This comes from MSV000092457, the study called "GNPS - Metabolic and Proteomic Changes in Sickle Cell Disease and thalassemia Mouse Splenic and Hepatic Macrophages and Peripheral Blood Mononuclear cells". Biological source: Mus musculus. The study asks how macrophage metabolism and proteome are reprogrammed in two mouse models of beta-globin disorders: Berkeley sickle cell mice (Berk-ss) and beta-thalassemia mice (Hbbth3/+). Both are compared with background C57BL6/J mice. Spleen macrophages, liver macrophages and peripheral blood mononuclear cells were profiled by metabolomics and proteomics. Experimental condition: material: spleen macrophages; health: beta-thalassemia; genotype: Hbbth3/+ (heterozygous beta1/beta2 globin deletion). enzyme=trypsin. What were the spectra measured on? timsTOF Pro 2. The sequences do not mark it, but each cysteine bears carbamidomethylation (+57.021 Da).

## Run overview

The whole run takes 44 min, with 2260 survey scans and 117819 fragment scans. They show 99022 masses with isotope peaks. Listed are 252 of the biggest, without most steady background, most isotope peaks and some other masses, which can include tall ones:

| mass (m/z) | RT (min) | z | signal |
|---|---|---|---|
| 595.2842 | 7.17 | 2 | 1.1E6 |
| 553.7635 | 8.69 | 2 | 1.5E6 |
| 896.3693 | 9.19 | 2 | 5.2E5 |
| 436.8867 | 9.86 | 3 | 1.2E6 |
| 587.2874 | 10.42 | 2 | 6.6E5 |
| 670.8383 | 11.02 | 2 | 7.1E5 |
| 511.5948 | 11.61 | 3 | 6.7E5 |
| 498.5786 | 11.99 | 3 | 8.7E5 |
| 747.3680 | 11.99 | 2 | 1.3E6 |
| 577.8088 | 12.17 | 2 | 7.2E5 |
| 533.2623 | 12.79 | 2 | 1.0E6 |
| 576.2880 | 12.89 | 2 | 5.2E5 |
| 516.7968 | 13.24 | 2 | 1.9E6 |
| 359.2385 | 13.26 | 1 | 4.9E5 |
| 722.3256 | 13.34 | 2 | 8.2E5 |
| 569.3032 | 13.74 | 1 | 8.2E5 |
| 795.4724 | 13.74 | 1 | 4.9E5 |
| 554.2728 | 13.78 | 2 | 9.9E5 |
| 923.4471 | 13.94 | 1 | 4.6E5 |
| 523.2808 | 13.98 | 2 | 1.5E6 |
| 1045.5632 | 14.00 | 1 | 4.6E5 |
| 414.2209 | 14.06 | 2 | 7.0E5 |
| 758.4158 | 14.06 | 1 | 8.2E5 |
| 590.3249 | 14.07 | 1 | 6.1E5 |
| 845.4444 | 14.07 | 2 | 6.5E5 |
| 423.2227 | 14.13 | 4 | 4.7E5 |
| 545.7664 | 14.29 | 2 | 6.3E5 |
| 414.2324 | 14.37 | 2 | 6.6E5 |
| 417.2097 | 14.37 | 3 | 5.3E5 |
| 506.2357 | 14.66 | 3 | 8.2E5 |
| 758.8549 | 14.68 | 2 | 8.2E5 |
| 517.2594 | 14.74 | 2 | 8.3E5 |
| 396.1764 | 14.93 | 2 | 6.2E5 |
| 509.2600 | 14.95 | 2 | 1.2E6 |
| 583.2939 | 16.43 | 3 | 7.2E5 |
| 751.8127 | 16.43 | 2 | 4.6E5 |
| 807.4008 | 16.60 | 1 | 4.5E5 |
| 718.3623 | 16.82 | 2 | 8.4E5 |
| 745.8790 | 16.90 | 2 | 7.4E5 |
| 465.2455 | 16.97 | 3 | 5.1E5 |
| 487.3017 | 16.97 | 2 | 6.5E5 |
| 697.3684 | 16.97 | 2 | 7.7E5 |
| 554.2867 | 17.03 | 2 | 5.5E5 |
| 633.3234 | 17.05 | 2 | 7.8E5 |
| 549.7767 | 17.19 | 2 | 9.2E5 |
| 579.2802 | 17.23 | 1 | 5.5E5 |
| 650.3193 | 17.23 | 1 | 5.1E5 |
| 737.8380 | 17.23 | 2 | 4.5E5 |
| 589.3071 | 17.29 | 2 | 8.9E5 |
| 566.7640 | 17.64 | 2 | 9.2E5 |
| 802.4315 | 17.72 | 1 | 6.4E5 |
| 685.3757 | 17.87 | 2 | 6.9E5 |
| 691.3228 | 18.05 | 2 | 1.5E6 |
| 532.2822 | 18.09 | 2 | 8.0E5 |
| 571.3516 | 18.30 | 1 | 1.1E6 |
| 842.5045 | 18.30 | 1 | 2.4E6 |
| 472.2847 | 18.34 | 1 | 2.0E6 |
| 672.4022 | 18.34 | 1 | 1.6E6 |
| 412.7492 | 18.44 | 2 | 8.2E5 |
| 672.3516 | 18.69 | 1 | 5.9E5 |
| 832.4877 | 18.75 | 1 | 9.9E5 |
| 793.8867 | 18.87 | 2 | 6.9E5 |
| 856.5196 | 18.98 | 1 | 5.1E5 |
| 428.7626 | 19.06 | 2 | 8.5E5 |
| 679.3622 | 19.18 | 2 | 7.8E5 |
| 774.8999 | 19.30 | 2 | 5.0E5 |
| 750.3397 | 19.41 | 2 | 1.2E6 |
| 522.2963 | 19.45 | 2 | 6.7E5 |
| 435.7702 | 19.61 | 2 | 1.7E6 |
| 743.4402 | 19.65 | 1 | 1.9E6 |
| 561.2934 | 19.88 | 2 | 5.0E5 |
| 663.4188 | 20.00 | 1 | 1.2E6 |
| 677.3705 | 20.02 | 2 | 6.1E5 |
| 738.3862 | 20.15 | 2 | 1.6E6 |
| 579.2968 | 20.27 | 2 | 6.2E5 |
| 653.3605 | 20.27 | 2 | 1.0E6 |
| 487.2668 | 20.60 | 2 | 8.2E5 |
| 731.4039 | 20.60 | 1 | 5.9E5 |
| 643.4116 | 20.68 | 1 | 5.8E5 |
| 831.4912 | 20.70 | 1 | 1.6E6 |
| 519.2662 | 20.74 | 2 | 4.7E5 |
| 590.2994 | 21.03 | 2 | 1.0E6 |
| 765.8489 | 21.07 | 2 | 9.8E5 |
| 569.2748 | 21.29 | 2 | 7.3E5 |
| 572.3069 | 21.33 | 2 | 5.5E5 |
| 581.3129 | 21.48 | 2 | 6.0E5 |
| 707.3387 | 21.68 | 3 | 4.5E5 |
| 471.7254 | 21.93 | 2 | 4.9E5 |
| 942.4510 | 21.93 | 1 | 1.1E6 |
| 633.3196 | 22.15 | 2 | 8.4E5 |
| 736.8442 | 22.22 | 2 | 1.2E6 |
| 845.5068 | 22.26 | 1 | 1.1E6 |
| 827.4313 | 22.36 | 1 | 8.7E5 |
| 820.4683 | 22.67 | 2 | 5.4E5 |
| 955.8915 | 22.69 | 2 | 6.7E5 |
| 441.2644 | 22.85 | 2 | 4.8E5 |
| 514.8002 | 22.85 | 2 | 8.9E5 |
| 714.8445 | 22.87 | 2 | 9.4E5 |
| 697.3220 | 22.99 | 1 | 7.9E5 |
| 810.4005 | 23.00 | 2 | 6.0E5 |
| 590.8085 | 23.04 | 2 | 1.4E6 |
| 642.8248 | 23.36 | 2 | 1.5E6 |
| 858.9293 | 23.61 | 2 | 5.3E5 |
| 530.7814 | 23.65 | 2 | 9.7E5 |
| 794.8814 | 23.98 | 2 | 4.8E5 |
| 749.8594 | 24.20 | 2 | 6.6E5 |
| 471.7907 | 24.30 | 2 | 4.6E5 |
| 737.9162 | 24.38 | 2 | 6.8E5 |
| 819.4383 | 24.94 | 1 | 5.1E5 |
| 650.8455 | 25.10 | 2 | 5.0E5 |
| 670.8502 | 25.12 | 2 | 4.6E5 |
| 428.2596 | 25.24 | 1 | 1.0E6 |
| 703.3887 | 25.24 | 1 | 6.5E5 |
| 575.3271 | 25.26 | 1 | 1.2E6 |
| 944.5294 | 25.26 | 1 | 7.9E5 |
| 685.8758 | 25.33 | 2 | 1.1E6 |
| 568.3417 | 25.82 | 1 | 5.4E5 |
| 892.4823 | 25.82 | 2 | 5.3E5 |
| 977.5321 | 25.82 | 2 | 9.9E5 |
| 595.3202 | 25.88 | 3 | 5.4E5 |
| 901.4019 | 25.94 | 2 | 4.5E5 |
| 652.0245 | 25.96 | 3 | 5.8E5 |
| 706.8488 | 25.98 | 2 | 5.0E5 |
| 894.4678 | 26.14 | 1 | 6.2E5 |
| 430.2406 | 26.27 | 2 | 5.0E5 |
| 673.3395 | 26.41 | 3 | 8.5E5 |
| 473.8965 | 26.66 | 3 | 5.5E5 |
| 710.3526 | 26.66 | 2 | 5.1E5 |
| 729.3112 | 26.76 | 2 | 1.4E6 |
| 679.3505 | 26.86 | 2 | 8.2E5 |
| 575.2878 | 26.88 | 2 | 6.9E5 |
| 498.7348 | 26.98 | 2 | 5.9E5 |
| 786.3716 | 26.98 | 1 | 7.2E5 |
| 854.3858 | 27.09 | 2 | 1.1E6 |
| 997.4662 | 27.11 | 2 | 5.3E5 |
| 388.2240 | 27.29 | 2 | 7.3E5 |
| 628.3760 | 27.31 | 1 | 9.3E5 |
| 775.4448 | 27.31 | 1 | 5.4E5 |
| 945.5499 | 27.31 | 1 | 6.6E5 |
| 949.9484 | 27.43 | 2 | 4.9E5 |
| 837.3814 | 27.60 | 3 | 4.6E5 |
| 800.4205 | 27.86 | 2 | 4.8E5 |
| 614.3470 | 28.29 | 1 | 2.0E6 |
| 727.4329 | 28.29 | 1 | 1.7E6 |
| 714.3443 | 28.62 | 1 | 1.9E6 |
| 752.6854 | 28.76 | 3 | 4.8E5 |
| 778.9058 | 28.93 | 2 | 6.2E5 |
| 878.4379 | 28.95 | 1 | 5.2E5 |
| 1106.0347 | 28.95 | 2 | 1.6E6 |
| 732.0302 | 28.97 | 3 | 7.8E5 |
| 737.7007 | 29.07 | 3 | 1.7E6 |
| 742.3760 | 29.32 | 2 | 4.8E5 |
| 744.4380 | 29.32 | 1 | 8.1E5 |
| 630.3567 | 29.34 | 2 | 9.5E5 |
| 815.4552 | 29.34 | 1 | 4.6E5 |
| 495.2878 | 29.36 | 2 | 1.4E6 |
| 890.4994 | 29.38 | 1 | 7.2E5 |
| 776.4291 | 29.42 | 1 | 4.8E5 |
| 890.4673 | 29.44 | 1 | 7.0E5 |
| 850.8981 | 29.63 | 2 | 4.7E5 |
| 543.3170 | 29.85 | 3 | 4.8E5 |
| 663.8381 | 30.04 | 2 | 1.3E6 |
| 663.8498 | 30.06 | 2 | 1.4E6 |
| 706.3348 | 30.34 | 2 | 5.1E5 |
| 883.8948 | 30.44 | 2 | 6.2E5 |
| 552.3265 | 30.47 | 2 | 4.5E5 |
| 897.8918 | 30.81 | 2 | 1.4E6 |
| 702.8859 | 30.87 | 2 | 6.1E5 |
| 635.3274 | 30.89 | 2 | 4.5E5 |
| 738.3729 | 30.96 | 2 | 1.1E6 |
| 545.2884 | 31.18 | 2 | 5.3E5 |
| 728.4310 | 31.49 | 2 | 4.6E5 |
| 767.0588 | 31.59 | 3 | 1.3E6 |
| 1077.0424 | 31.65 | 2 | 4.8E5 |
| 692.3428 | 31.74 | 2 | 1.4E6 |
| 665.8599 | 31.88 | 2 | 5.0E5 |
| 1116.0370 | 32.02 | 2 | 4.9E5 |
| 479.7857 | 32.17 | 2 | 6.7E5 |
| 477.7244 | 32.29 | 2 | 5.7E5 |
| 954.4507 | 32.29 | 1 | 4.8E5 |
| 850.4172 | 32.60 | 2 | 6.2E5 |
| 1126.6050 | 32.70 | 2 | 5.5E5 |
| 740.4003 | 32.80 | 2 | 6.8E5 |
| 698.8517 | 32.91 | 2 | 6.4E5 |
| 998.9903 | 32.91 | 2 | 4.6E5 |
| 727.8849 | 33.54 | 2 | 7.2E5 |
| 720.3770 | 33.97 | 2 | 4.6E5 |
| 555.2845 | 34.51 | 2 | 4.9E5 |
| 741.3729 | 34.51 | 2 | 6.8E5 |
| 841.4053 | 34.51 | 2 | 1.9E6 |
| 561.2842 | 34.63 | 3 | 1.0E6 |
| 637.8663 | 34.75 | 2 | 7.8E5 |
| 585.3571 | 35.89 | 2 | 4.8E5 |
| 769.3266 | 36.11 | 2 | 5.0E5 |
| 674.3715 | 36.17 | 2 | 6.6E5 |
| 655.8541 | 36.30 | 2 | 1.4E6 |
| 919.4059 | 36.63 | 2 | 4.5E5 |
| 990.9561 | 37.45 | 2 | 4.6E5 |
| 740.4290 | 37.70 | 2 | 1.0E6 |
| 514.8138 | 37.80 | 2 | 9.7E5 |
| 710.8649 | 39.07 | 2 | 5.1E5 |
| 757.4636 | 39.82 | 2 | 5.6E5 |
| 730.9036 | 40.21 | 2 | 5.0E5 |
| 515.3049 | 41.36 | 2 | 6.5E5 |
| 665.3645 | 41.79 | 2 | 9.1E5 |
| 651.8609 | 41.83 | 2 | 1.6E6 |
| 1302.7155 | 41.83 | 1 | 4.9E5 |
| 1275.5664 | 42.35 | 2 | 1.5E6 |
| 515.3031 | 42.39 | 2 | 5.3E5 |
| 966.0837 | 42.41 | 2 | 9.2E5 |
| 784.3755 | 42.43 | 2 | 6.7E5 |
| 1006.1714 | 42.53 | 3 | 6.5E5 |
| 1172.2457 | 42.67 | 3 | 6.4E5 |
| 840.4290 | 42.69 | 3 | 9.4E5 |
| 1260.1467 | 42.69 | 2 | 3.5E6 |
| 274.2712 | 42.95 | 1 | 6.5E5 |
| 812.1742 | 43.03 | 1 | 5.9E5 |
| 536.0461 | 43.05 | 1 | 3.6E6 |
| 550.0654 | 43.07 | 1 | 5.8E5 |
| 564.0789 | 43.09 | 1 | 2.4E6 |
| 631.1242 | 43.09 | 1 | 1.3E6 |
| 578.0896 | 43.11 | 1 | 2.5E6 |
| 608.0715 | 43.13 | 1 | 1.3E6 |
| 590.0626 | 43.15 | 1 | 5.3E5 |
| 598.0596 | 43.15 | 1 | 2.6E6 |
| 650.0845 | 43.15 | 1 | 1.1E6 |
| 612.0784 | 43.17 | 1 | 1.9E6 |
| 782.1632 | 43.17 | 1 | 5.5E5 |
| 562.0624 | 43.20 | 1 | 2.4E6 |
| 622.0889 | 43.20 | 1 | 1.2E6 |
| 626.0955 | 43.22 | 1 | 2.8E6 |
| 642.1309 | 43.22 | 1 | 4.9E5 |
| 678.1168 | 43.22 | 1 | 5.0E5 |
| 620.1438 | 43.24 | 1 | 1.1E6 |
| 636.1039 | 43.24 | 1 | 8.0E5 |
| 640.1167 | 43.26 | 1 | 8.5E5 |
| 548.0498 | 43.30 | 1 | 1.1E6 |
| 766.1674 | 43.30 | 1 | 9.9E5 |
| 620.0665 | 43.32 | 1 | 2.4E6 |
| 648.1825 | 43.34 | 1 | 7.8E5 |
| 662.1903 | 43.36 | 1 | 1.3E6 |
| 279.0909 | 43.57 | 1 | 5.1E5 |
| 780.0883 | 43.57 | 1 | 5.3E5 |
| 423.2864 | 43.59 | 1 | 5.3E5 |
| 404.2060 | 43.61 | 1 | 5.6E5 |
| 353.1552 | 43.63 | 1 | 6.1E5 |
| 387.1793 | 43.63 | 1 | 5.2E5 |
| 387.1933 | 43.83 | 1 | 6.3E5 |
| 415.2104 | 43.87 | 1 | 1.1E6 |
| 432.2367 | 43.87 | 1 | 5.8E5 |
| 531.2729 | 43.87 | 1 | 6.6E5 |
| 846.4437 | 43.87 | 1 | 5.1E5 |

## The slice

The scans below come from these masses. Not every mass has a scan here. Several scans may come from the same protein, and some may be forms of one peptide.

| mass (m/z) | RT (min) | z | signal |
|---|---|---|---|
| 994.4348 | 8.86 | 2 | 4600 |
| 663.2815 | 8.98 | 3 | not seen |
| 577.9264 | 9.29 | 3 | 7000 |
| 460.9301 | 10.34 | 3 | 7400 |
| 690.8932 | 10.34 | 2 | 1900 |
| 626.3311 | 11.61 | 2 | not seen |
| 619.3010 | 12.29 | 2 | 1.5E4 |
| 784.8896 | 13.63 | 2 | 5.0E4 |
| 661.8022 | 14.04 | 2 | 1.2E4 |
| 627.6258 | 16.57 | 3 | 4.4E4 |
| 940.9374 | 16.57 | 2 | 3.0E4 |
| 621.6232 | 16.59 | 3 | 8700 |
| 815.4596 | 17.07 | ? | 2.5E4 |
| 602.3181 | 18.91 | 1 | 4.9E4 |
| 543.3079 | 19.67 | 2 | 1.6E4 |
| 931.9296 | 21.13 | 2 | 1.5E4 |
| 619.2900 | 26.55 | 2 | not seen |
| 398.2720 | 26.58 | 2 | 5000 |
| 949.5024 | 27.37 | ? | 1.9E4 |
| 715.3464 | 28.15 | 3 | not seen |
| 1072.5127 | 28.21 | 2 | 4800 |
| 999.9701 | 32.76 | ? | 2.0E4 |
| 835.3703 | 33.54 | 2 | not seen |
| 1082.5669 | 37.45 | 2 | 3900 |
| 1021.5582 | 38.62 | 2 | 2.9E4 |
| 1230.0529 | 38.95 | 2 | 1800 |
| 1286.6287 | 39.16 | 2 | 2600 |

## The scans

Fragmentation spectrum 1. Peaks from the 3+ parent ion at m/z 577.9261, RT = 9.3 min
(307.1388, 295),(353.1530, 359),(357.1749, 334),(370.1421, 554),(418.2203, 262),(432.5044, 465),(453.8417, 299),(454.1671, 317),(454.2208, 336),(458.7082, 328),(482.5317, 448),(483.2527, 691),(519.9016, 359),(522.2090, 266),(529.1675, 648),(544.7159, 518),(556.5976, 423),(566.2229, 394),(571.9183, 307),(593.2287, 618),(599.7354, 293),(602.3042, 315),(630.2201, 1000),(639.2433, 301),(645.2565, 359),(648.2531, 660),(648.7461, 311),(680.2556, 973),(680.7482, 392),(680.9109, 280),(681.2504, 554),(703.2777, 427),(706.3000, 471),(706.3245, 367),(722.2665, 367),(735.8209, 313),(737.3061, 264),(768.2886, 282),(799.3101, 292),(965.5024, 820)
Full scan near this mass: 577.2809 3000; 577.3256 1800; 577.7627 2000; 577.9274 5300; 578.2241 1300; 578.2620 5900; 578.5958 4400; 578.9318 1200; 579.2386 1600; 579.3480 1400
Hits:
1. HM[Oxidation]EDTHPDHQDILK 90%
Source protein: Rho guanine nucleotide exchange factor 6 (Arhgef6, Q8K4I3)
Fragment assignments:
- internal QDI, 357.1749
- y8++, 483.2527
- b4, 529.1675
- p-CH4SO+++, 556.5976
- p-H2O+++, 571.9183
- internal PDHQD, 593.2287
- y10++, 602.3042
- b5, 630.2201
- b11++, 680.2556
- b6-CH4SO, 703.2777
- y8, 965.5024

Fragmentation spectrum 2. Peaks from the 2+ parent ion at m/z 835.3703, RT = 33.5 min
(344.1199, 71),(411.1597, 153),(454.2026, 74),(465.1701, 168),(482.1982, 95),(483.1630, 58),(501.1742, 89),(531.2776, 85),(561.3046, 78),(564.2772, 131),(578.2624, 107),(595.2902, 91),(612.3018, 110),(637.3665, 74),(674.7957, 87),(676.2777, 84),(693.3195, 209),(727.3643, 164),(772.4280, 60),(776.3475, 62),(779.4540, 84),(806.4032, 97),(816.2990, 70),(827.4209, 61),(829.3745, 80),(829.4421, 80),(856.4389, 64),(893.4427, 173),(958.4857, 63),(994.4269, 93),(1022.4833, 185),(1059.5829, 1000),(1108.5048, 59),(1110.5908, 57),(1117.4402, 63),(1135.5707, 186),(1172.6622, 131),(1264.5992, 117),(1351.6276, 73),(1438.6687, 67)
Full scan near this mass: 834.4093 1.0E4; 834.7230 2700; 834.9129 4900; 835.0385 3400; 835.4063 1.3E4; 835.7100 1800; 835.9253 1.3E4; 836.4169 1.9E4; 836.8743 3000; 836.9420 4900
Hits:
1. ACSSELESLEM[Oxidation]ELR 99%
Source protein: Gasdermin-D (Gsdmd, Q9D8T2)
Fragment assignments:
- y4, 564.2772
- y5, 693.3195
- y6, 806.4032
- y7-CH4SO, 829.4421
- y7, 893.4427
- y8, 1022.4833
- y9, 1135.5707
- y10, 1264.5992
- y11, 1351.6276
- y12, 1438.6687

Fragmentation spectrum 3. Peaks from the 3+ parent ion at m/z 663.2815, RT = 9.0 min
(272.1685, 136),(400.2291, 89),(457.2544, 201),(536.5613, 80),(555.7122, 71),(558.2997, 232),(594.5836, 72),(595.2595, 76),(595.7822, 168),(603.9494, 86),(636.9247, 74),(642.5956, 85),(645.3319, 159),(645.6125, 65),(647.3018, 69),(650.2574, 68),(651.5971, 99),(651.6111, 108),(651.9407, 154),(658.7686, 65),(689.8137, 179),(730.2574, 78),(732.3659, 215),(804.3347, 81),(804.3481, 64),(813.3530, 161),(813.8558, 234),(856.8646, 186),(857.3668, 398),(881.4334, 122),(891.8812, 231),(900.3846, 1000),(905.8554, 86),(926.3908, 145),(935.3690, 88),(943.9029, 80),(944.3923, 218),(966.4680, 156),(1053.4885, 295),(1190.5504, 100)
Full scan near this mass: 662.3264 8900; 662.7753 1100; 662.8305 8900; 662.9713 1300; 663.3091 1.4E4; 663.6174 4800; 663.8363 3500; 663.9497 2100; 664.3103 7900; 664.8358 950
Hits:
1. TSSSSCSTHSSFSSTGQPR 99%
Source protein: Rho guanine nucleotide exchange factor 6 (Arhgef6, Q8K4I3)
Fragment assignments:
- y2, 272.1685
- y3, 400.2291
- y4, 457.2544
- y5, 558.2997
- y11++, 595.7822
- y6, 645.3319
- y13++, 689.8137
- y7, 732.3659
- y15-H2O++, 804.3481
- y15++, 813.3530
- y15++ iso1, 813.8558
- y16++, 856.8646
- y17-NH3++, 891.8812
- y17++, 900.3846
- b9, 935.3690
- y18++, 943.9029
- y9, 966.4680
- y10, 1053.4885
- y11, 1190.5504

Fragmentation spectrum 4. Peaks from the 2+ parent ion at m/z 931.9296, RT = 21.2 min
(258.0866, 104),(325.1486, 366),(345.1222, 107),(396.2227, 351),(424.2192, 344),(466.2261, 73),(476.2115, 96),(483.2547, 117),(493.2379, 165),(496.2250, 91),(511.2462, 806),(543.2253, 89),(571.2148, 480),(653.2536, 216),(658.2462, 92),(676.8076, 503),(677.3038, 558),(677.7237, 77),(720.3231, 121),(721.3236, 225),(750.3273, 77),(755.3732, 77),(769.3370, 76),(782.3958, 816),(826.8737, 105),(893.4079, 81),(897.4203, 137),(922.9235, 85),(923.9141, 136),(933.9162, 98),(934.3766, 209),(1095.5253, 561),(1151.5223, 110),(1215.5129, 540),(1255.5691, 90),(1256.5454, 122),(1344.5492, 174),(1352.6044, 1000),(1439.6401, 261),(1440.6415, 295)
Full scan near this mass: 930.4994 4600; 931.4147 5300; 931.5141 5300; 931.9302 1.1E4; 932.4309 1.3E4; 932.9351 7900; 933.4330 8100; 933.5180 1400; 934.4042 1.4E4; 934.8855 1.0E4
Hits:
1. [Glu->pyro-Glu]-EVNVSPCPTDPCQLHK 75%
Source protein: NPC intracellular cholesterol transporter 2 (Npc2, Q9Z0J0), if the peptide is right
Fragment assignments:
- b3, 325.1486
- internal SPC, 345.1222
- a4, 396.2227
- b4, 424.2192
- a5, 483.2547
- b5-H2O, 493.2379
- b5, 511.2462
- internal PCPTD, 571.2148
- y11++, 676.8076
- y11++ iso1, 677.3038
- y12++, 720.3231
- b7-H2O, 750.3273
- y6, 782.3958
- y14++, 826.8737
- y7, 897.4203
- p-H2O++, 922.9235
- y9, 1095.5253
- y10, 1255.5691
- y11, 1352.6044
- y12, 1439.6401
- y12 iso1, 1440.6415

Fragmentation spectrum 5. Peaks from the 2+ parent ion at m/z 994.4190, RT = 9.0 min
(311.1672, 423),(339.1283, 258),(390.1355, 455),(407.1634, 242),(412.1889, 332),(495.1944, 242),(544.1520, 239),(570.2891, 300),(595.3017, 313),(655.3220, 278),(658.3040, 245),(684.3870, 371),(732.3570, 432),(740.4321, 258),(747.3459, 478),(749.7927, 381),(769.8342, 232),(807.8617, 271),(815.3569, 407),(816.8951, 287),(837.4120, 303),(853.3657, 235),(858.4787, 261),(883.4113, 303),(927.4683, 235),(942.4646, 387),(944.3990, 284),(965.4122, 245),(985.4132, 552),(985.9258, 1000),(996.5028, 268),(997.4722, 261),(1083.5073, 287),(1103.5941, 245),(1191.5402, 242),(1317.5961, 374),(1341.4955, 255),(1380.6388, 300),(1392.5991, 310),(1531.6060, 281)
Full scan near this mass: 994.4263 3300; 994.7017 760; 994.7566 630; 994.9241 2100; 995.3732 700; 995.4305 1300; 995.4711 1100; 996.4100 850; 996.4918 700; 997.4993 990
Hits:
1. TSSSSCSTHSSFSSTGQPR 60%
Source protein: Rho guanine nucleotide exchange factor 6 (Arhgef6, Q8K4I3), if the peptide is right
Fragment assignments:
- y7, 732.3570
- y14++, 769.8342
- p-H2O++, 985.4132
- p-NH3++, 985.9258
- b15, 1531.6060

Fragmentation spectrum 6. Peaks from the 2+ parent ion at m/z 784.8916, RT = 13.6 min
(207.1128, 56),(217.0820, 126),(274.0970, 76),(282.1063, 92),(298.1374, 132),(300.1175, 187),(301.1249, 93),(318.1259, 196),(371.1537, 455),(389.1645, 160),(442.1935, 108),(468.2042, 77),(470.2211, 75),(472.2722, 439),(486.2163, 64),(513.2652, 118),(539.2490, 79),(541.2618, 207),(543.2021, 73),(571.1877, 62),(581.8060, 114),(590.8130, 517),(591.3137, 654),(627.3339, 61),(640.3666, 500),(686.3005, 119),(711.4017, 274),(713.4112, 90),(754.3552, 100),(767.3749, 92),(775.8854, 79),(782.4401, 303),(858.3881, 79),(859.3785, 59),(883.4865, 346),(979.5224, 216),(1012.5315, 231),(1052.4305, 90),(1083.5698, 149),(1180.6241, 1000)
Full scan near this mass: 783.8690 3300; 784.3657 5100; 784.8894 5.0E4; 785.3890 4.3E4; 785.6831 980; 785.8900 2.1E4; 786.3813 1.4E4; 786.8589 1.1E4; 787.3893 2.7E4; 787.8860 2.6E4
Hits:
1. SETAPAETAAPAPVEK 99%
Source protein: Histone H1.5 (H1-5, P43276)
Fragment assignments:
- b2, 217.0820
- internal PAE, 298.1374
- b3-H2O, 300.1175
- b3, 318.1259
- b4-H2O, 371.1537
- b4, 389.1645
- b5-H2O, 468.2042
- internal PAETA, 470.2211
- y4, 472.2722
- b5, 486.2163
- b6-H2O, 539.2490
- internal PAETAA, 541.2618
- y12-H2O++, 581.8060
- y12++, 590.8130
- y12++ iso1, 591.3137
- y6, 640.3666
- b7, 686.3005
- y7, 711.4017
- p-H2O++, 775.8854
- y8, 782.4401
- b9, 858.3881
- y9, 883.4865
- y10, 1012.5315
- y11, 1083.5698
- y12, 1180.6241

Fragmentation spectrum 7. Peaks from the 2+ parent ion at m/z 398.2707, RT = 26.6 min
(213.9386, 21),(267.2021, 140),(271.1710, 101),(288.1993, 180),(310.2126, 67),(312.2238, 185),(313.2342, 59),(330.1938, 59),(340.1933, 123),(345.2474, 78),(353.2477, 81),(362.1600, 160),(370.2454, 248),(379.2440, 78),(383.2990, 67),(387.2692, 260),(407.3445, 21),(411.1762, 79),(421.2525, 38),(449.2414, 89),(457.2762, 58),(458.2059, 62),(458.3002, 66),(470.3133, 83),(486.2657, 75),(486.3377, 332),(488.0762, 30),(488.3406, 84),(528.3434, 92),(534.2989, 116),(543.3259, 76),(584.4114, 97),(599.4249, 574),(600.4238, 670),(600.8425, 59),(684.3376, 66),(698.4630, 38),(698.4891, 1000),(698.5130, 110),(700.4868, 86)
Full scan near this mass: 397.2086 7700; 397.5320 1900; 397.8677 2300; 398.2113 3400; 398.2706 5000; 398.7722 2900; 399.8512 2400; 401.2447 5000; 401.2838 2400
Hits:
1. VPLVVLR 90%
Source protein: Transcriptional activator Myb (Myb, A0A087WPA7)
Fragment assignments:
- y2, 288.1993
- b3, 310.2126
- y3-NH3, 370.2454
- y3, 387.2692
- y4, 486.3377
- y5, 599.4249

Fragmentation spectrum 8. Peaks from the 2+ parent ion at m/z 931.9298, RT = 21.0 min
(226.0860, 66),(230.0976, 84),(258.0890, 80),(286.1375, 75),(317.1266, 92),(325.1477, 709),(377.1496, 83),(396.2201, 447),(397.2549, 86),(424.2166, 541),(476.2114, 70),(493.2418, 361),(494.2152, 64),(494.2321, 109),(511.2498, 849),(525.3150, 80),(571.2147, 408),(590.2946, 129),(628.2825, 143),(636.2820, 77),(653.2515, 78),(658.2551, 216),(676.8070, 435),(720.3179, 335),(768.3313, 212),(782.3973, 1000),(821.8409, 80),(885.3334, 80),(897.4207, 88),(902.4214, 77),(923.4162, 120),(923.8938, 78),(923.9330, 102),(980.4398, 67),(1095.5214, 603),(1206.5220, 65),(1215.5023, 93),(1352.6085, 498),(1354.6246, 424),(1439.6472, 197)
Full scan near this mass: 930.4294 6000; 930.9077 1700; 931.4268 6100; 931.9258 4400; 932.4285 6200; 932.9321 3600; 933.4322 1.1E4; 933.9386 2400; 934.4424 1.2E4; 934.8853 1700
Hits:
1. [Glu->pyro-Glu]-EVNVSPCPTDPCQLHK 75%
Source protein: NPC intracellular cholesterol transporter 2 (Npc2, Q9Z0J0), if the peptide is right
Fragment assignments:
- internal PC, 258.0890
- b3, 325.1477
- a4, 396.2201
- y3, 397.2549
- b4, 424.2166
- b5-H2O, 493.2418
- b5, 511.2498
- y4, 525.3150
- internal PCPTD, 571.2147
- b6-H2O, 590.2946
- y10++, 628.2825
- y11++, 676.8070
- y12++, 720.3179
- b7, 768.3313
- y6, 782.3973
- y7, 897.4207
- p-NH3++, 923.4162
- y9, 1095.5214
- y11, 1352.6085
- y12, 1439.6472

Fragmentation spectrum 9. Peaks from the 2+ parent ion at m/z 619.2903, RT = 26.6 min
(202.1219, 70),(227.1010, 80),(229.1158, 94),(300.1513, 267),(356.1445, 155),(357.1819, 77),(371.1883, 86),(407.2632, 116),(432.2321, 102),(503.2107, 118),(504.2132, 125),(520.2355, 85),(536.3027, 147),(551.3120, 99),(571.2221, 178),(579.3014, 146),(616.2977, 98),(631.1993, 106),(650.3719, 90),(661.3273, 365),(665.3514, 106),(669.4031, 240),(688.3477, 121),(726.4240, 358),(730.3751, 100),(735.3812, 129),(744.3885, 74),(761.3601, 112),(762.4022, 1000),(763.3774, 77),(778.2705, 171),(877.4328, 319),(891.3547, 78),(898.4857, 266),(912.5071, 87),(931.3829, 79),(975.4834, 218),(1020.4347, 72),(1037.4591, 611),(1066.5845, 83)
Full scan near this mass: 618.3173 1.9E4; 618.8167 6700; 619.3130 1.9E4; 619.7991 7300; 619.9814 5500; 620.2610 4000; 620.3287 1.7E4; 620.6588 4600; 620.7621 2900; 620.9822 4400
Hits:
1. TVCDPEEFLK 99%
Source protein: Rho guanine nucleotide exchange factor 6 (Arhgef6, Q8K4I3)
Fragment assignments:
- internal PEE, 356.1445
- y3, 407.2632
- internal PEEF, 503.2107
- y4, 536.3027
- internal PEEFL, 616.2977
- y5, 665.3514
- y6-H2O, 744.3885
- y6, 762.4022
- y7, 877.4328
- y8-NH3, 1020.4347
- y8, 1037.4591

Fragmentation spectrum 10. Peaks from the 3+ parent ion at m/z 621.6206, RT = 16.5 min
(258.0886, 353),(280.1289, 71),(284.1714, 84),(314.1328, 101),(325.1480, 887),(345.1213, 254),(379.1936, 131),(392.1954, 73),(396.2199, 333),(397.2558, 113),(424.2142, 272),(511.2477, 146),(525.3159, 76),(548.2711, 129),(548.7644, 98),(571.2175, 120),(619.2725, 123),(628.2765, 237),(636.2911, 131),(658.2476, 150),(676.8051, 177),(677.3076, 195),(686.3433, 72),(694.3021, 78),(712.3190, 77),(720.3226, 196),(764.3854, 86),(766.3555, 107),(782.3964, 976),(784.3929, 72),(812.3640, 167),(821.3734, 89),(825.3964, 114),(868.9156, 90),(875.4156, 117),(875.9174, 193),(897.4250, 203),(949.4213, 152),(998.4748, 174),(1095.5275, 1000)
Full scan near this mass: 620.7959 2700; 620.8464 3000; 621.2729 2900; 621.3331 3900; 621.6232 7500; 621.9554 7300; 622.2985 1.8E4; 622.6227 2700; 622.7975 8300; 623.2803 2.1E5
Hits:
1. [Glu->pyro-Glu]-EVNVSPCPTDPCQLHK 75%
Source protein: NPC intracellular cholesterol transporter 2 (Npc2, Q9Z0J0), if the peptide is right
Fragment assignments:
- internal PC, 258.0886
- y2, 284.1714
- internal PTD, 314.1328
- b3, 325.1480
- internal SPC, 345.1213
- y3, 397.2558
- b4, 424.2142
- b5, 511.2477
- y4, 525.3159
- y9++, 548.2711
- internal PCPTD, 571.2175
- y10-H2O++, 619.2725
- y10++, 628.2765
- internal PCQLH, 636.2911
- y11++, 676.8051
- y11++ iso1, 677.3076
- y12++, 720.3226
- y6, 782.3964
- y7, 897.4250
- b9-NH3, 949.4213
- y8, 998.4748
- y9, 1095.5275

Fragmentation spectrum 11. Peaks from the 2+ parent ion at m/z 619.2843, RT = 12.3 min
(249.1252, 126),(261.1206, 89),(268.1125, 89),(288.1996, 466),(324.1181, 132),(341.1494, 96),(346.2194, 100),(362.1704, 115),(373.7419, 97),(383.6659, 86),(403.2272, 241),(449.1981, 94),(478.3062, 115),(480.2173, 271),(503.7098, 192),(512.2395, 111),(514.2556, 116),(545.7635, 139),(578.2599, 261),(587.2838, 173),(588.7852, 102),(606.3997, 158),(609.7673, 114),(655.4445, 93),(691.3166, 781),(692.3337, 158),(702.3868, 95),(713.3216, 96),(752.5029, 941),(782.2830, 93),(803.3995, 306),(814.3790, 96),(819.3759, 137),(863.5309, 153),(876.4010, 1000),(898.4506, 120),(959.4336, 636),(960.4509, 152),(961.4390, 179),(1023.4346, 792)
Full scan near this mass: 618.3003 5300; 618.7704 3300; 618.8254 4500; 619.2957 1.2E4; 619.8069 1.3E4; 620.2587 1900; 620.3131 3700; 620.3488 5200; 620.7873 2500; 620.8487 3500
Hits:
1. TLM[Oxidation]GQCQDLR 99%
Source protein: Rho guanine nucleotide exchange factor 6 (Arhgef6, Q8K4I3)
Fragment assignments:
- y2, 288.1996
- b3, 362.1704
- y3, 403.2272
- y8-NH3++, 503.7098
- y4-NH3, 514.2556
- p-CH4SO++, 587.2838
- y5, 691.3166
- y6, 819.3759
- y7, 876.4010
- y8-CH4SO, 959.4336
- y8, 1023.4346

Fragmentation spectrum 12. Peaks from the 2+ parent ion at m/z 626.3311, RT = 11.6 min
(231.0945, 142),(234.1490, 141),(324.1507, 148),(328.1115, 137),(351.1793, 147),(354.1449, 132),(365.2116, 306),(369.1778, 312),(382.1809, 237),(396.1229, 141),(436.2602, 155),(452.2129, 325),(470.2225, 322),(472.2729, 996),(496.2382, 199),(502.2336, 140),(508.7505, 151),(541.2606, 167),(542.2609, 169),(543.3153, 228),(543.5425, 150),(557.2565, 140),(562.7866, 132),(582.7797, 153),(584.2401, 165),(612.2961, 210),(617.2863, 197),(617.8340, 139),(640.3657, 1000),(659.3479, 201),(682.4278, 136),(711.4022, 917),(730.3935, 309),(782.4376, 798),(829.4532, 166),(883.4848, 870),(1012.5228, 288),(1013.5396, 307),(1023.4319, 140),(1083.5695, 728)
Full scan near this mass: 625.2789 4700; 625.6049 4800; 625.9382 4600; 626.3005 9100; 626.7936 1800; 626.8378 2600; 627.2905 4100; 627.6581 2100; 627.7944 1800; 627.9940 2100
Relative to scan 6, the neutral mass is about 317.12 Da lighter. Shared peaks include scan 6's y4, y6, y7, y8, y9, y10 and y11. Shifted by that mass: scan 6's b7 to 369.1778 (b4 here), b9 to 541.2606 (b6 here).
Hits:
1. APAETAAPAPVEK 99%
Source protein: Histone H1.5 (H1-5, P43276)
Fragment assignments:
- internal ET, 231.0945
- b4, 369.1778
- b5-H2O, 452.2129
- b5, 470.2225
- y4, 472.2729
- b6, 541.2606
- y5, 543.3153
- b7, 612.2961
- y6, 640.3657
- y7, 711.4022
- y8, 782.4376
- y9, 883.4848
- y10, 1012.5228
- y11, 1083.5695

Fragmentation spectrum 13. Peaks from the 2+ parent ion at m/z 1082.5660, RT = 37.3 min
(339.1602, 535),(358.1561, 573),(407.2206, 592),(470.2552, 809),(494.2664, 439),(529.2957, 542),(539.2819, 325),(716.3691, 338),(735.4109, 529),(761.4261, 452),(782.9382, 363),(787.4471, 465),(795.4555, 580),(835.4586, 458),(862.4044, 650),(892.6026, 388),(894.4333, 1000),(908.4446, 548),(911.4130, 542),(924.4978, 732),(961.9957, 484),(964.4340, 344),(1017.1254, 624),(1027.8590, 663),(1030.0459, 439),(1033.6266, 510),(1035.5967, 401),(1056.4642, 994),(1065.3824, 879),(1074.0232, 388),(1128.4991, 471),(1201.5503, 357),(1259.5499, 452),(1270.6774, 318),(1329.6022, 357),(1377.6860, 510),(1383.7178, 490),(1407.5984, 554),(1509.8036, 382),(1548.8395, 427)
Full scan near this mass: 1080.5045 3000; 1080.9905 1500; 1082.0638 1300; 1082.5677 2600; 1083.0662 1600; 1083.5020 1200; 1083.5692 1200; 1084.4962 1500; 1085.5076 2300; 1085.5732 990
Hits: no reliable match

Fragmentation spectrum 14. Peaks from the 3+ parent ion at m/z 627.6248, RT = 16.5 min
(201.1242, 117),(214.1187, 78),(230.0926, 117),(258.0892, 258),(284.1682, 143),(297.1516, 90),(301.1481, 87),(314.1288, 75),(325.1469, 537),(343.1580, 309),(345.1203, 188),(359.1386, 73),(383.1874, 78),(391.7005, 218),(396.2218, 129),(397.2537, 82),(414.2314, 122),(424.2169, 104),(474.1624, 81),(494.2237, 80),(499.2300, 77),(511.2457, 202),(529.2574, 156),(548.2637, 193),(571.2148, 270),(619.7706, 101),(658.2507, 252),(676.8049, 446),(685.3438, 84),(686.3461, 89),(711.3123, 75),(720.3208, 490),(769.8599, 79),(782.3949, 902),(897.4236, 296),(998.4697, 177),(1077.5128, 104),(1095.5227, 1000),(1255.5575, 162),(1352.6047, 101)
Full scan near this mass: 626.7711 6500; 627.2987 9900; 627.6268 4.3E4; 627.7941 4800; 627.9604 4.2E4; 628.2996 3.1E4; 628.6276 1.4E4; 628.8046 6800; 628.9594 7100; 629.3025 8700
Hits:
1. EVNVSPCPTDPCQLHK 99%
Source protein: NPC intracellular cholesterol transporter 2 (Npc2, Q9Z0J0)
Fragment assignments:
- a2, 201.1242
- internal VN, 214.1187
- internal PC-CO, 230.0926
- internal PC, 258.0892
- y2, 284.1682
- internal NVS, 301.1481
- b3-H2O, 325.1469
- b3, 343.1580
- internal SPC, 345.1203
- internal CPT, 359.1386
- y6-NH3++, 383.1874
- y6++, 391.7005
- y3, 397.2537
- b4-H2O, 424.2169
- internal CPTD, 474.1624
- internal PCQL, 499.2300
- b5-H2O, 511.2457
- b5, 529.2574
- y9++, 548.2637
- internal PCPTD, 571.2148
- y10-NH3++, 619.7706
- y11++, 676.8049
- y5, 685.3438
- y12-H2O++, 711.3123
- y12++, 720.3208
- y13++, 769.8599
- y6, 782.3949
- y7, 897.4236
- y8, 998.4697
- y9-H2O, 1077.5128
- y9, 1095.5227
- y10, 1255.5575
- y11, 1352.6047

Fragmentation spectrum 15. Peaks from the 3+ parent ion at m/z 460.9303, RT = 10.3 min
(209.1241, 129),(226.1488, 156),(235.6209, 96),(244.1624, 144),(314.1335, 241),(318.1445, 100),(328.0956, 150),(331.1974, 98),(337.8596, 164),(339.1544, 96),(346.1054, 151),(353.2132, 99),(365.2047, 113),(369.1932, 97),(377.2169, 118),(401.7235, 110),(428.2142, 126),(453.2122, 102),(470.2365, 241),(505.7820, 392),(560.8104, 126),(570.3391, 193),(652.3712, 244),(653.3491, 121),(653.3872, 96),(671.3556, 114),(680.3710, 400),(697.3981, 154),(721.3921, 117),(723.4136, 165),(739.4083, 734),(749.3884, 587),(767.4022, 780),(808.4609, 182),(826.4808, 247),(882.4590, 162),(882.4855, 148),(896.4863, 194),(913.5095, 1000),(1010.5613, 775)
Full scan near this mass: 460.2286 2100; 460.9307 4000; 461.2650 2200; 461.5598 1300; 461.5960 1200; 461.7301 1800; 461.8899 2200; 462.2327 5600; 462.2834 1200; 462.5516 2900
Hits:
1. EIKPSERPLSPK 90%
Source protein: Rho guanine nucleotide exchange factor 6 (Arhgef6, Q8K4I3)
Fragment assignments:
- y2, 244.1624
- internal PSE, 314.1335
- y3, 331.1974
- b3-H2O, 353.2132
- internal PSER, 470.2365
- y9++, 505.7820
- b10-NH3++, 560.8104
- internal PSERPL, 680.3710
- y7-H2O, 808.4609
- y7, 826.4808
- y8-NH3, 896.4863
- y8, 913.5095
- y9, 1010.5613

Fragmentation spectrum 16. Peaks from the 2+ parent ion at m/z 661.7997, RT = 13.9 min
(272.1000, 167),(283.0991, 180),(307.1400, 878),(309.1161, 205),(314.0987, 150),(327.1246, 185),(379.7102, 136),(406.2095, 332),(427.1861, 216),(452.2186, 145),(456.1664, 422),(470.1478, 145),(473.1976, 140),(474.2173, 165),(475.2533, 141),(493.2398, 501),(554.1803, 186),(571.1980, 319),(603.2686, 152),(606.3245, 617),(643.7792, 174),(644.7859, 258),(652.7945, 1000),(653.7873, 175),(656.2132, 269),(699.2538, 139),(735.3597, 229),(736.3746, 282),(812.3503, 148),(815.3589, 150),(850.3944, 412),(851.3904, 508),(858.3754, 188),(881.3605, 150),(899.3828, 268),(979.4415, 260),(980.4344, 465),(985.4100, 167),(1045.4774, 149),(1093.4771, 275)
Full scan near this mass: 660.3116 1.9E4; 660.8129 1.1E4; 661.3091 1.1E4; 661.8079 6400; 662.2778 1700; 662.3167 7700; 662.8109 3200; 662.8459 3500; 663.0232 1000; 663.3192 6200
Hits:
1. QTNEDELSVCK 99%
Source protein: Rho guanine nucleotide exchange factor 6 (Arhgef6, Q8K4I3)
Fragment assignments:
- y2, 307.1400
- b3-NH3, 327.1246
- y3, 406.2095
- b4-NH3, 456.1664
- b4, 473.1976
- y4, 493.2398
- b5-NH3, 571.1980
- y5, 606.3245
- p-H2O++, 652.7945
- b6-H2O, 699.2538
- y6, 735.3597
- b7-H2O, 812.3503
- y7, 850.3944
- b8-H2O, 899.3828
- y8, 979.4415
- y9, 1093.4771

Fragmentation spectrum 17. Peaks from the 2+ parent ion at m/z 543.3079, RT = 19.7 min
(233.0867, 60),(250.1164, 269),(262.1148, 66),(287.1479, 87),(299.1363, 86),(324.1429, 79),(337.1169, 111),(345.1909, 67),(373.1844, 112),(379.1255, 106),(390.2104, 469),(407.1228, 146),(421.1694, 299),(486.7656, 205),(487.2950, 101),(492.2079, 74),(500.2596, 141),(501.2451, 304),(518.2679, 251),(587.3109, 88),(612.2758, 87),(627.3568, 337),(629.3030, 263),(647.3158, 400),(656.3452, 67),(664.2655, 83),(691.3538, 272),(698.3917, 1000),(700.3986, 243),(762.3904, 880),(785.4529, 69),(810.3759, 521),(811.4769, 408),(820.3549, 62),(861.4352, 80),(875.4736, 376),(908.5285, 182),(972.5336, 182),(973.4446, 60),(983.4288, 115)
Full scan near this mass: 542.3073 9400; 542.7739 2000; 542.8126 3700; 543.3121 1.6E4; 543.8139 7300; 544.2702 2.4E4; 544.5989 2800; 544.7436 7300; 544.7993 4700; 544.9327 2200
Hits:
1. IPIAGM[Oxidation]VVNR 99%
Source protein: Rho guanine nucleotide exchange factor 6 (Arhgef6, Q8K4I3)
Fragment assignments:
- y7-NH3++, 373.1844
- y9++, 486.7656
- y4, 487.2950
- y6-CH4SO, 627.3568
- y6, 691.3538
- b7, 698.3917
- y7, 762.3904
- y8-CH4SO, 811.4769
- y8, 875.4736
- y9-CH4SO, 908.5285
- y9, 972.5336

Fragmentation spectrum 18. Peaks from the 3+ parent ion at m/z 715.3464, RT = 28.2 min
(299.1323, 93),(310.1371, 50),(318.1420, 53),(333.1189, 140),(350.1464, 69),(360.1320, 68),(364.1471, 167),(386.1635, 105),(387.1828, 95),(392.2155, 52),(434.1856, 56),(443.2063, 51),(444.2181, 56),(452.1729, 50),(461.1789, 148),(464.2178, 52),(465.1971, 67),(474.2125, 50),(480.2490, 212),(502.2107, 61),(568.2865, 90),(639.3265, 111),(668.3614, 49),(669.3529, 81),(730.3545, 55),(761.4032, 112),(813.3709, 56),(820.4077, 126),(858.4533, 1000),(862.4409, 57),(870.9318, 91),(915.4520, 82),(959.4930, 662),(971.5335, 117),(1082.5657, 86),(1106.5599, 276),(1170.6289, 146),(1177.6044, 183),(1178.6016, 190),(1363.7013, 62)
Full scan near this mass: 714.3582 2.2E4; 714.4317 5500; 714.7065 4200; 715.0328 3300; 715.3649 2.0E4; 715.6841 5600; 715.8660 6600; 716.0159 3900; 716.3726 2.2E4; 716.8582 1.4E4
Hits:
1. TGGTSTFESVAFPGHYIASSK 90%
Source protein: Interleukin-36 gamma (Il36g, Q8R460)
Fragment assignments:
- b4-H2O, 299.1323
- internal FES, 364.1471
- b5-H2O, 386.1635
- y4, 392.2155
- internal STFE, 465.1971
- y9++, 480.2490
- internal PGHYI, 568.2865
- internal PGHYIA, 639.3265
- y6, 668.3614
- y15++, 820.4077
- y8, 862.4409
- y16++, 870.9318
- y9, 959.4930
- y10, 1106.5599
- y11, 1177.6044
- y11 iso1, 1178.6016
- y13, 1363.7013

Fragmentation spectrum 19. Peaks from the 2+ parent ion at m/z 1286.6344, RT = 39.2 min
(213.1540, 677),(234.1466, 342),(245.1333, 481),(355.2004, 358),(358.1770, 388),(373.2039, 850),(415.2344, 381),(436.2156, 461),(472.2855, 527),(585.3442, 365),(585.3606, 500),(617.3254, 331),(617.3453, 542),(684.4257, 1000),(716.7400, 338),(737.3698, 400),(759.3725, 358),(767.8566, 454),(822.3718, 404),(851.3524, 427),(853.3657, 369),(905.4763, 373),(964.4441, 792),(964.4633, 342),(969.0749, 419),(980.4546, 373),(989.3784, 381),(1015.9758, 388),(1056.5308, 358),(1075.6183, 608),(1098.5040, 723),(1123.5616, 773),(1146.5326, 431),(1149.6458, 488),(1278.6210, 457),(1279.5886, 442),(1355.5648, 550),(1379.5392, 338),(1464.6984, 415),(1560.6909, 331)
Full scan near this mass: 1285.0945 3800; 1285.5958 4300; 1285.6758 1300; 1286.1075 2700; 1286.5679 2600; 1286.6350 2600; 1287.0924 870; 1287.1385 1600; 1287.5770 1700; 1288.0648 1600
Hits:
1. LDQLFEM[Oxidation]ADQYQYQVVLVEPK 90%
Source protein: 2',3'-cyclic-nucleotide 3'-phosphodiesterase (Cnp, P16330)
Fragment assignments:
- y3-H2O, 355.2004
- y3, 373.2039
- y4, 472.2855
- y5, 585.3606
- b5, 617.3254
- y6, 684.4257
- b8, 964.4441

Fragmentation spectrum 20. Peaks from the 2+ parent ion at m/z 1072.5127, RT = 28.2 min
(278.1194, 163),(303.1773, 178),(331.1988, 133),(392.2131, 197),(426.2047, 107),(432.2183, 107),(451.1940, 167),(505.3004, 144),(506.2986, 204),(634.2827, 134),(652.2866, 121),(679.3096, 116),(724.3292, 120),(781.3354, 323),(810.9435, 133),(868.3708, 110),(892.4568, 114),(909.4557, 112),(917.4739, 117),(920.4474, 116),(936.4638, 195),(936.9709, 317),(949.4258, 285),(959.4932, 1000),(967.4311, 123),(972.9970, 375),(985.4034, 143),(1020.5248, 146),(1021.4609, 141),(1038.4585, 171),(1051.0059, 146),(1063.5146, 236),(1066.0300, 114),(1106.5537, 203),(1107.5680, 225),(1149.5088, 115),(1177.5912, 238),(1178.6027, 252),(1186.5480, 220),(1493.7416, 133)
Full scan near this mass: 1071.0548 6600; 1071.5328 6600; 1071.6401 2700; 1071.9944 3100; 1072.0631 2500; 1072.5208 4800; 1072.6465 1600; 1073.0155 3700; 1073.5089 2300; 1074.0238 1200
Same neutral mass as scan 18, in a different charge state and at about the same time. Recurring here: scan 18's y4, y9, y10 and y11.
Hits:
1. TGGTSTFESVAFPGHYIASSK 90%
Source protein: Interleukin-36 gamma (Il36g, Q8R460)
Fragment assignments:
- y4, 392.2131
- y5, 505.3004
- b7-H2O, 634.2827
- b7, 652.2866
- b8, 781.3354
- b9, 868.3708
- b10-H2O, 949.4258
- y9, 959.4932
- b10, 967.4311
- b11, 1038.4585
- p-H2O++, 1063.5146
- y10, 1106.5537
- y11, 1177.5912
- y11 iso1, 1178.6027

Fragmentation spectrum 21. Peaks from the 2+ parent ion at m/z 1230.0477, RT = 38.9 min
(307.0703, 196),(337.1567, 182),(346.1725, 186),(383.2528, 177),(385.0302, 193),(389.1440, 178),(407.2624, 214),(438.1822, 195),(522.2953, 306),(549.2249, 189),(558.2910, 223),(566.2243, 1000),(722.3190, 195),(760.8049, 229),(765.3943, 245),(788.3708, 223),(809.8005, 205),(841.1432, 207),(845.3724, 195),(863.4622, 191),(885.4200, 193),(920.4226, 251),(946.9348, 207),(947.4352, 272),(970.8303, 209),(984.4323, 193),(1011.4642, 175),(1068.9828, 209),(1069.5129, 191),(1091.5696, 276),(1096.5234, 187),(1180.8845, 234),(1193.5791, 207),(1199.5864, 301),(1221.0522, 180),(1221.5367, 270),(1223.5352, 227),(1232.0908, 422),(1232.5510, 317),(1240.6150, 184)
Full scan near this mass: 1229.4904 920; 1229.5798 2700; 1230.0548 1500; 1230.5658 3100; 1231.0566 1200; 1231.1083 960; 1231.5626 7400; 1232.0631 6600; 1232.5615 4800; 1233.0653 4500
Hits:
1. YCLEPQTEADCIDNINDFLK isolated at M+1 80%
Source protein: Rho guanine nucleotide exchange factor 6 (Arhgef6, Q8K4I3), if the peptide is right
Fragment assignments:
- y3, 407.2624
- y4, 522.2953
- b4, 566.2243
- y7, 863.4622
- y16++, 946.9348
- y16++ iso1, 947.4352
- y17++, 1011.4642
- y9, 1091.5696
- p-NH3++, 1221.0522

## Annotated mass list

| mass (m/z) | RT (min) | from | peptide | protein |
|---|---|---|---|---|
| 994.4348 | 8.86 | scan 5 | TSSSSCSTHSSFSSTGQPR (uncertain) | Arhgef6, if the peptide is right |
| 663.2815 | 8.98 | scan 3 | TSSSSCSTHSSFSSTGQPR | Arhgef6 |
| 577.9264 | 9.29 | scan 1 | HM[Oxidation]EDTHPDHQDILK | Arhgef6 |
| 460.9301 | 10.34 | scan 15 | EIKPSERPLSPK | Arhgef6 |
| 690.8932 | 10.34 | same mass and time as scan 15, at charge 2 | EIKPSERPLSPK | Arhgef6 |
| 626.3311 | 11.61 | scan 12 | APAETAAPAPVEK | H1-5 |
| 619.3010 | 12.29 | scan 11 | TLM[Oxidation]GQCQDLR | Arhgef6 |
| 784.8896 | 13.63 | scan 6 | SETAPAETAAPAPVEK | H1-5 |
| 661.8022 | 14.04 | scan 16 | QTNEDELSVCK | Arhgef6 |
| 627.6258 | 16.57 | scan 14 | EVNVSPCPTDPCQLHK | Npc2 |
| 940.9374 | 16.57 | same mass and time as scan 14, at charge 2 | EVNVSPCPTDPCQLHK | Npc2 |
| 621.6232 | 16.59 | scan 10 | [Glu->pyro-Glu]-EVNVSPCPTDPCQLHK (uncertain) | Npc2, if the peptide is right |
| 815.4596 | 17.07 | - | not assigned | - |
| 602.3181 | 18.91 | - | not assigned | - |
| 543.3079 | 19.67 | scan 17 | IPIAGM[Oxidation]VVNR | Arhgef6 |
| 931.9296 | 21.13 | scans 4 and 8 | [Glu->pyro-Glu]-EVNVSPCPTDPCQLHK (uncertain) | Npc2, if the peptide is right |
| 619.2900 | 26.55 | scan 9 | TVCDPEEFLK | Arhgef6 |
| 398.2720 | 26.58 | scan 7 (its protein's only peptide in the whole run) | VPLVVLR | Myb (rests on one peptide) |
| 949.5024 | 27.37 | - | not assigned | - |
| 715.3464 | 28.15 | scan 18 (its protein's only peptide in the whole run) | TGGTSTFESVAFPGHYIASSK | Il36g (rests on one peptide) |
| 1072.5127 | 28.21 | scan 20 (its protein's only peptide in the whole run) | TGGTSTFESVAFPGHYIASSK | Il36g (rests on one peptide) |
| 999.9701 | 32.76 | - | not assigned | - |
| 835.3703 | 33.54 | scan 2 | ACSSELESLEM[Oxidation]ELR | Gsdmd |
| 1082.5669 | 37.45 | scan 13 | not assigned | - |
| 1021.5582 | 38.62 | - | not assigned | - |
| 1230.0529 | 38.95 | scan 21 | YCLEPQTEADCIDNINDFLK isolated at M+1 (uncertain) | Arhgef6, if the peptide is right |
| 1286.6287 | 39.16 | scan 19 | LDQLFEM[Oxidation]ADQYQYQVVLVEPK | Cnp |

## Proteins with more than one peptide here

- Scans 1, 3, 9, 11, 15, 16 and 17: 7 peptides of Rho guanine nucleotide exchange factor 6 (Arhgef6, Q8K4I3). These scans cover residues 23-32, 172-182, 215-226, 392-405, 412-421, 495-504 and 558-576 of its 771 residues. Scans 5 and 21 may belong here too.
- Scans 6 and 12: 2 peptides of Histone H1.5 (H1-5, P43276). These scans cover residues 2-17 of its 223 residues.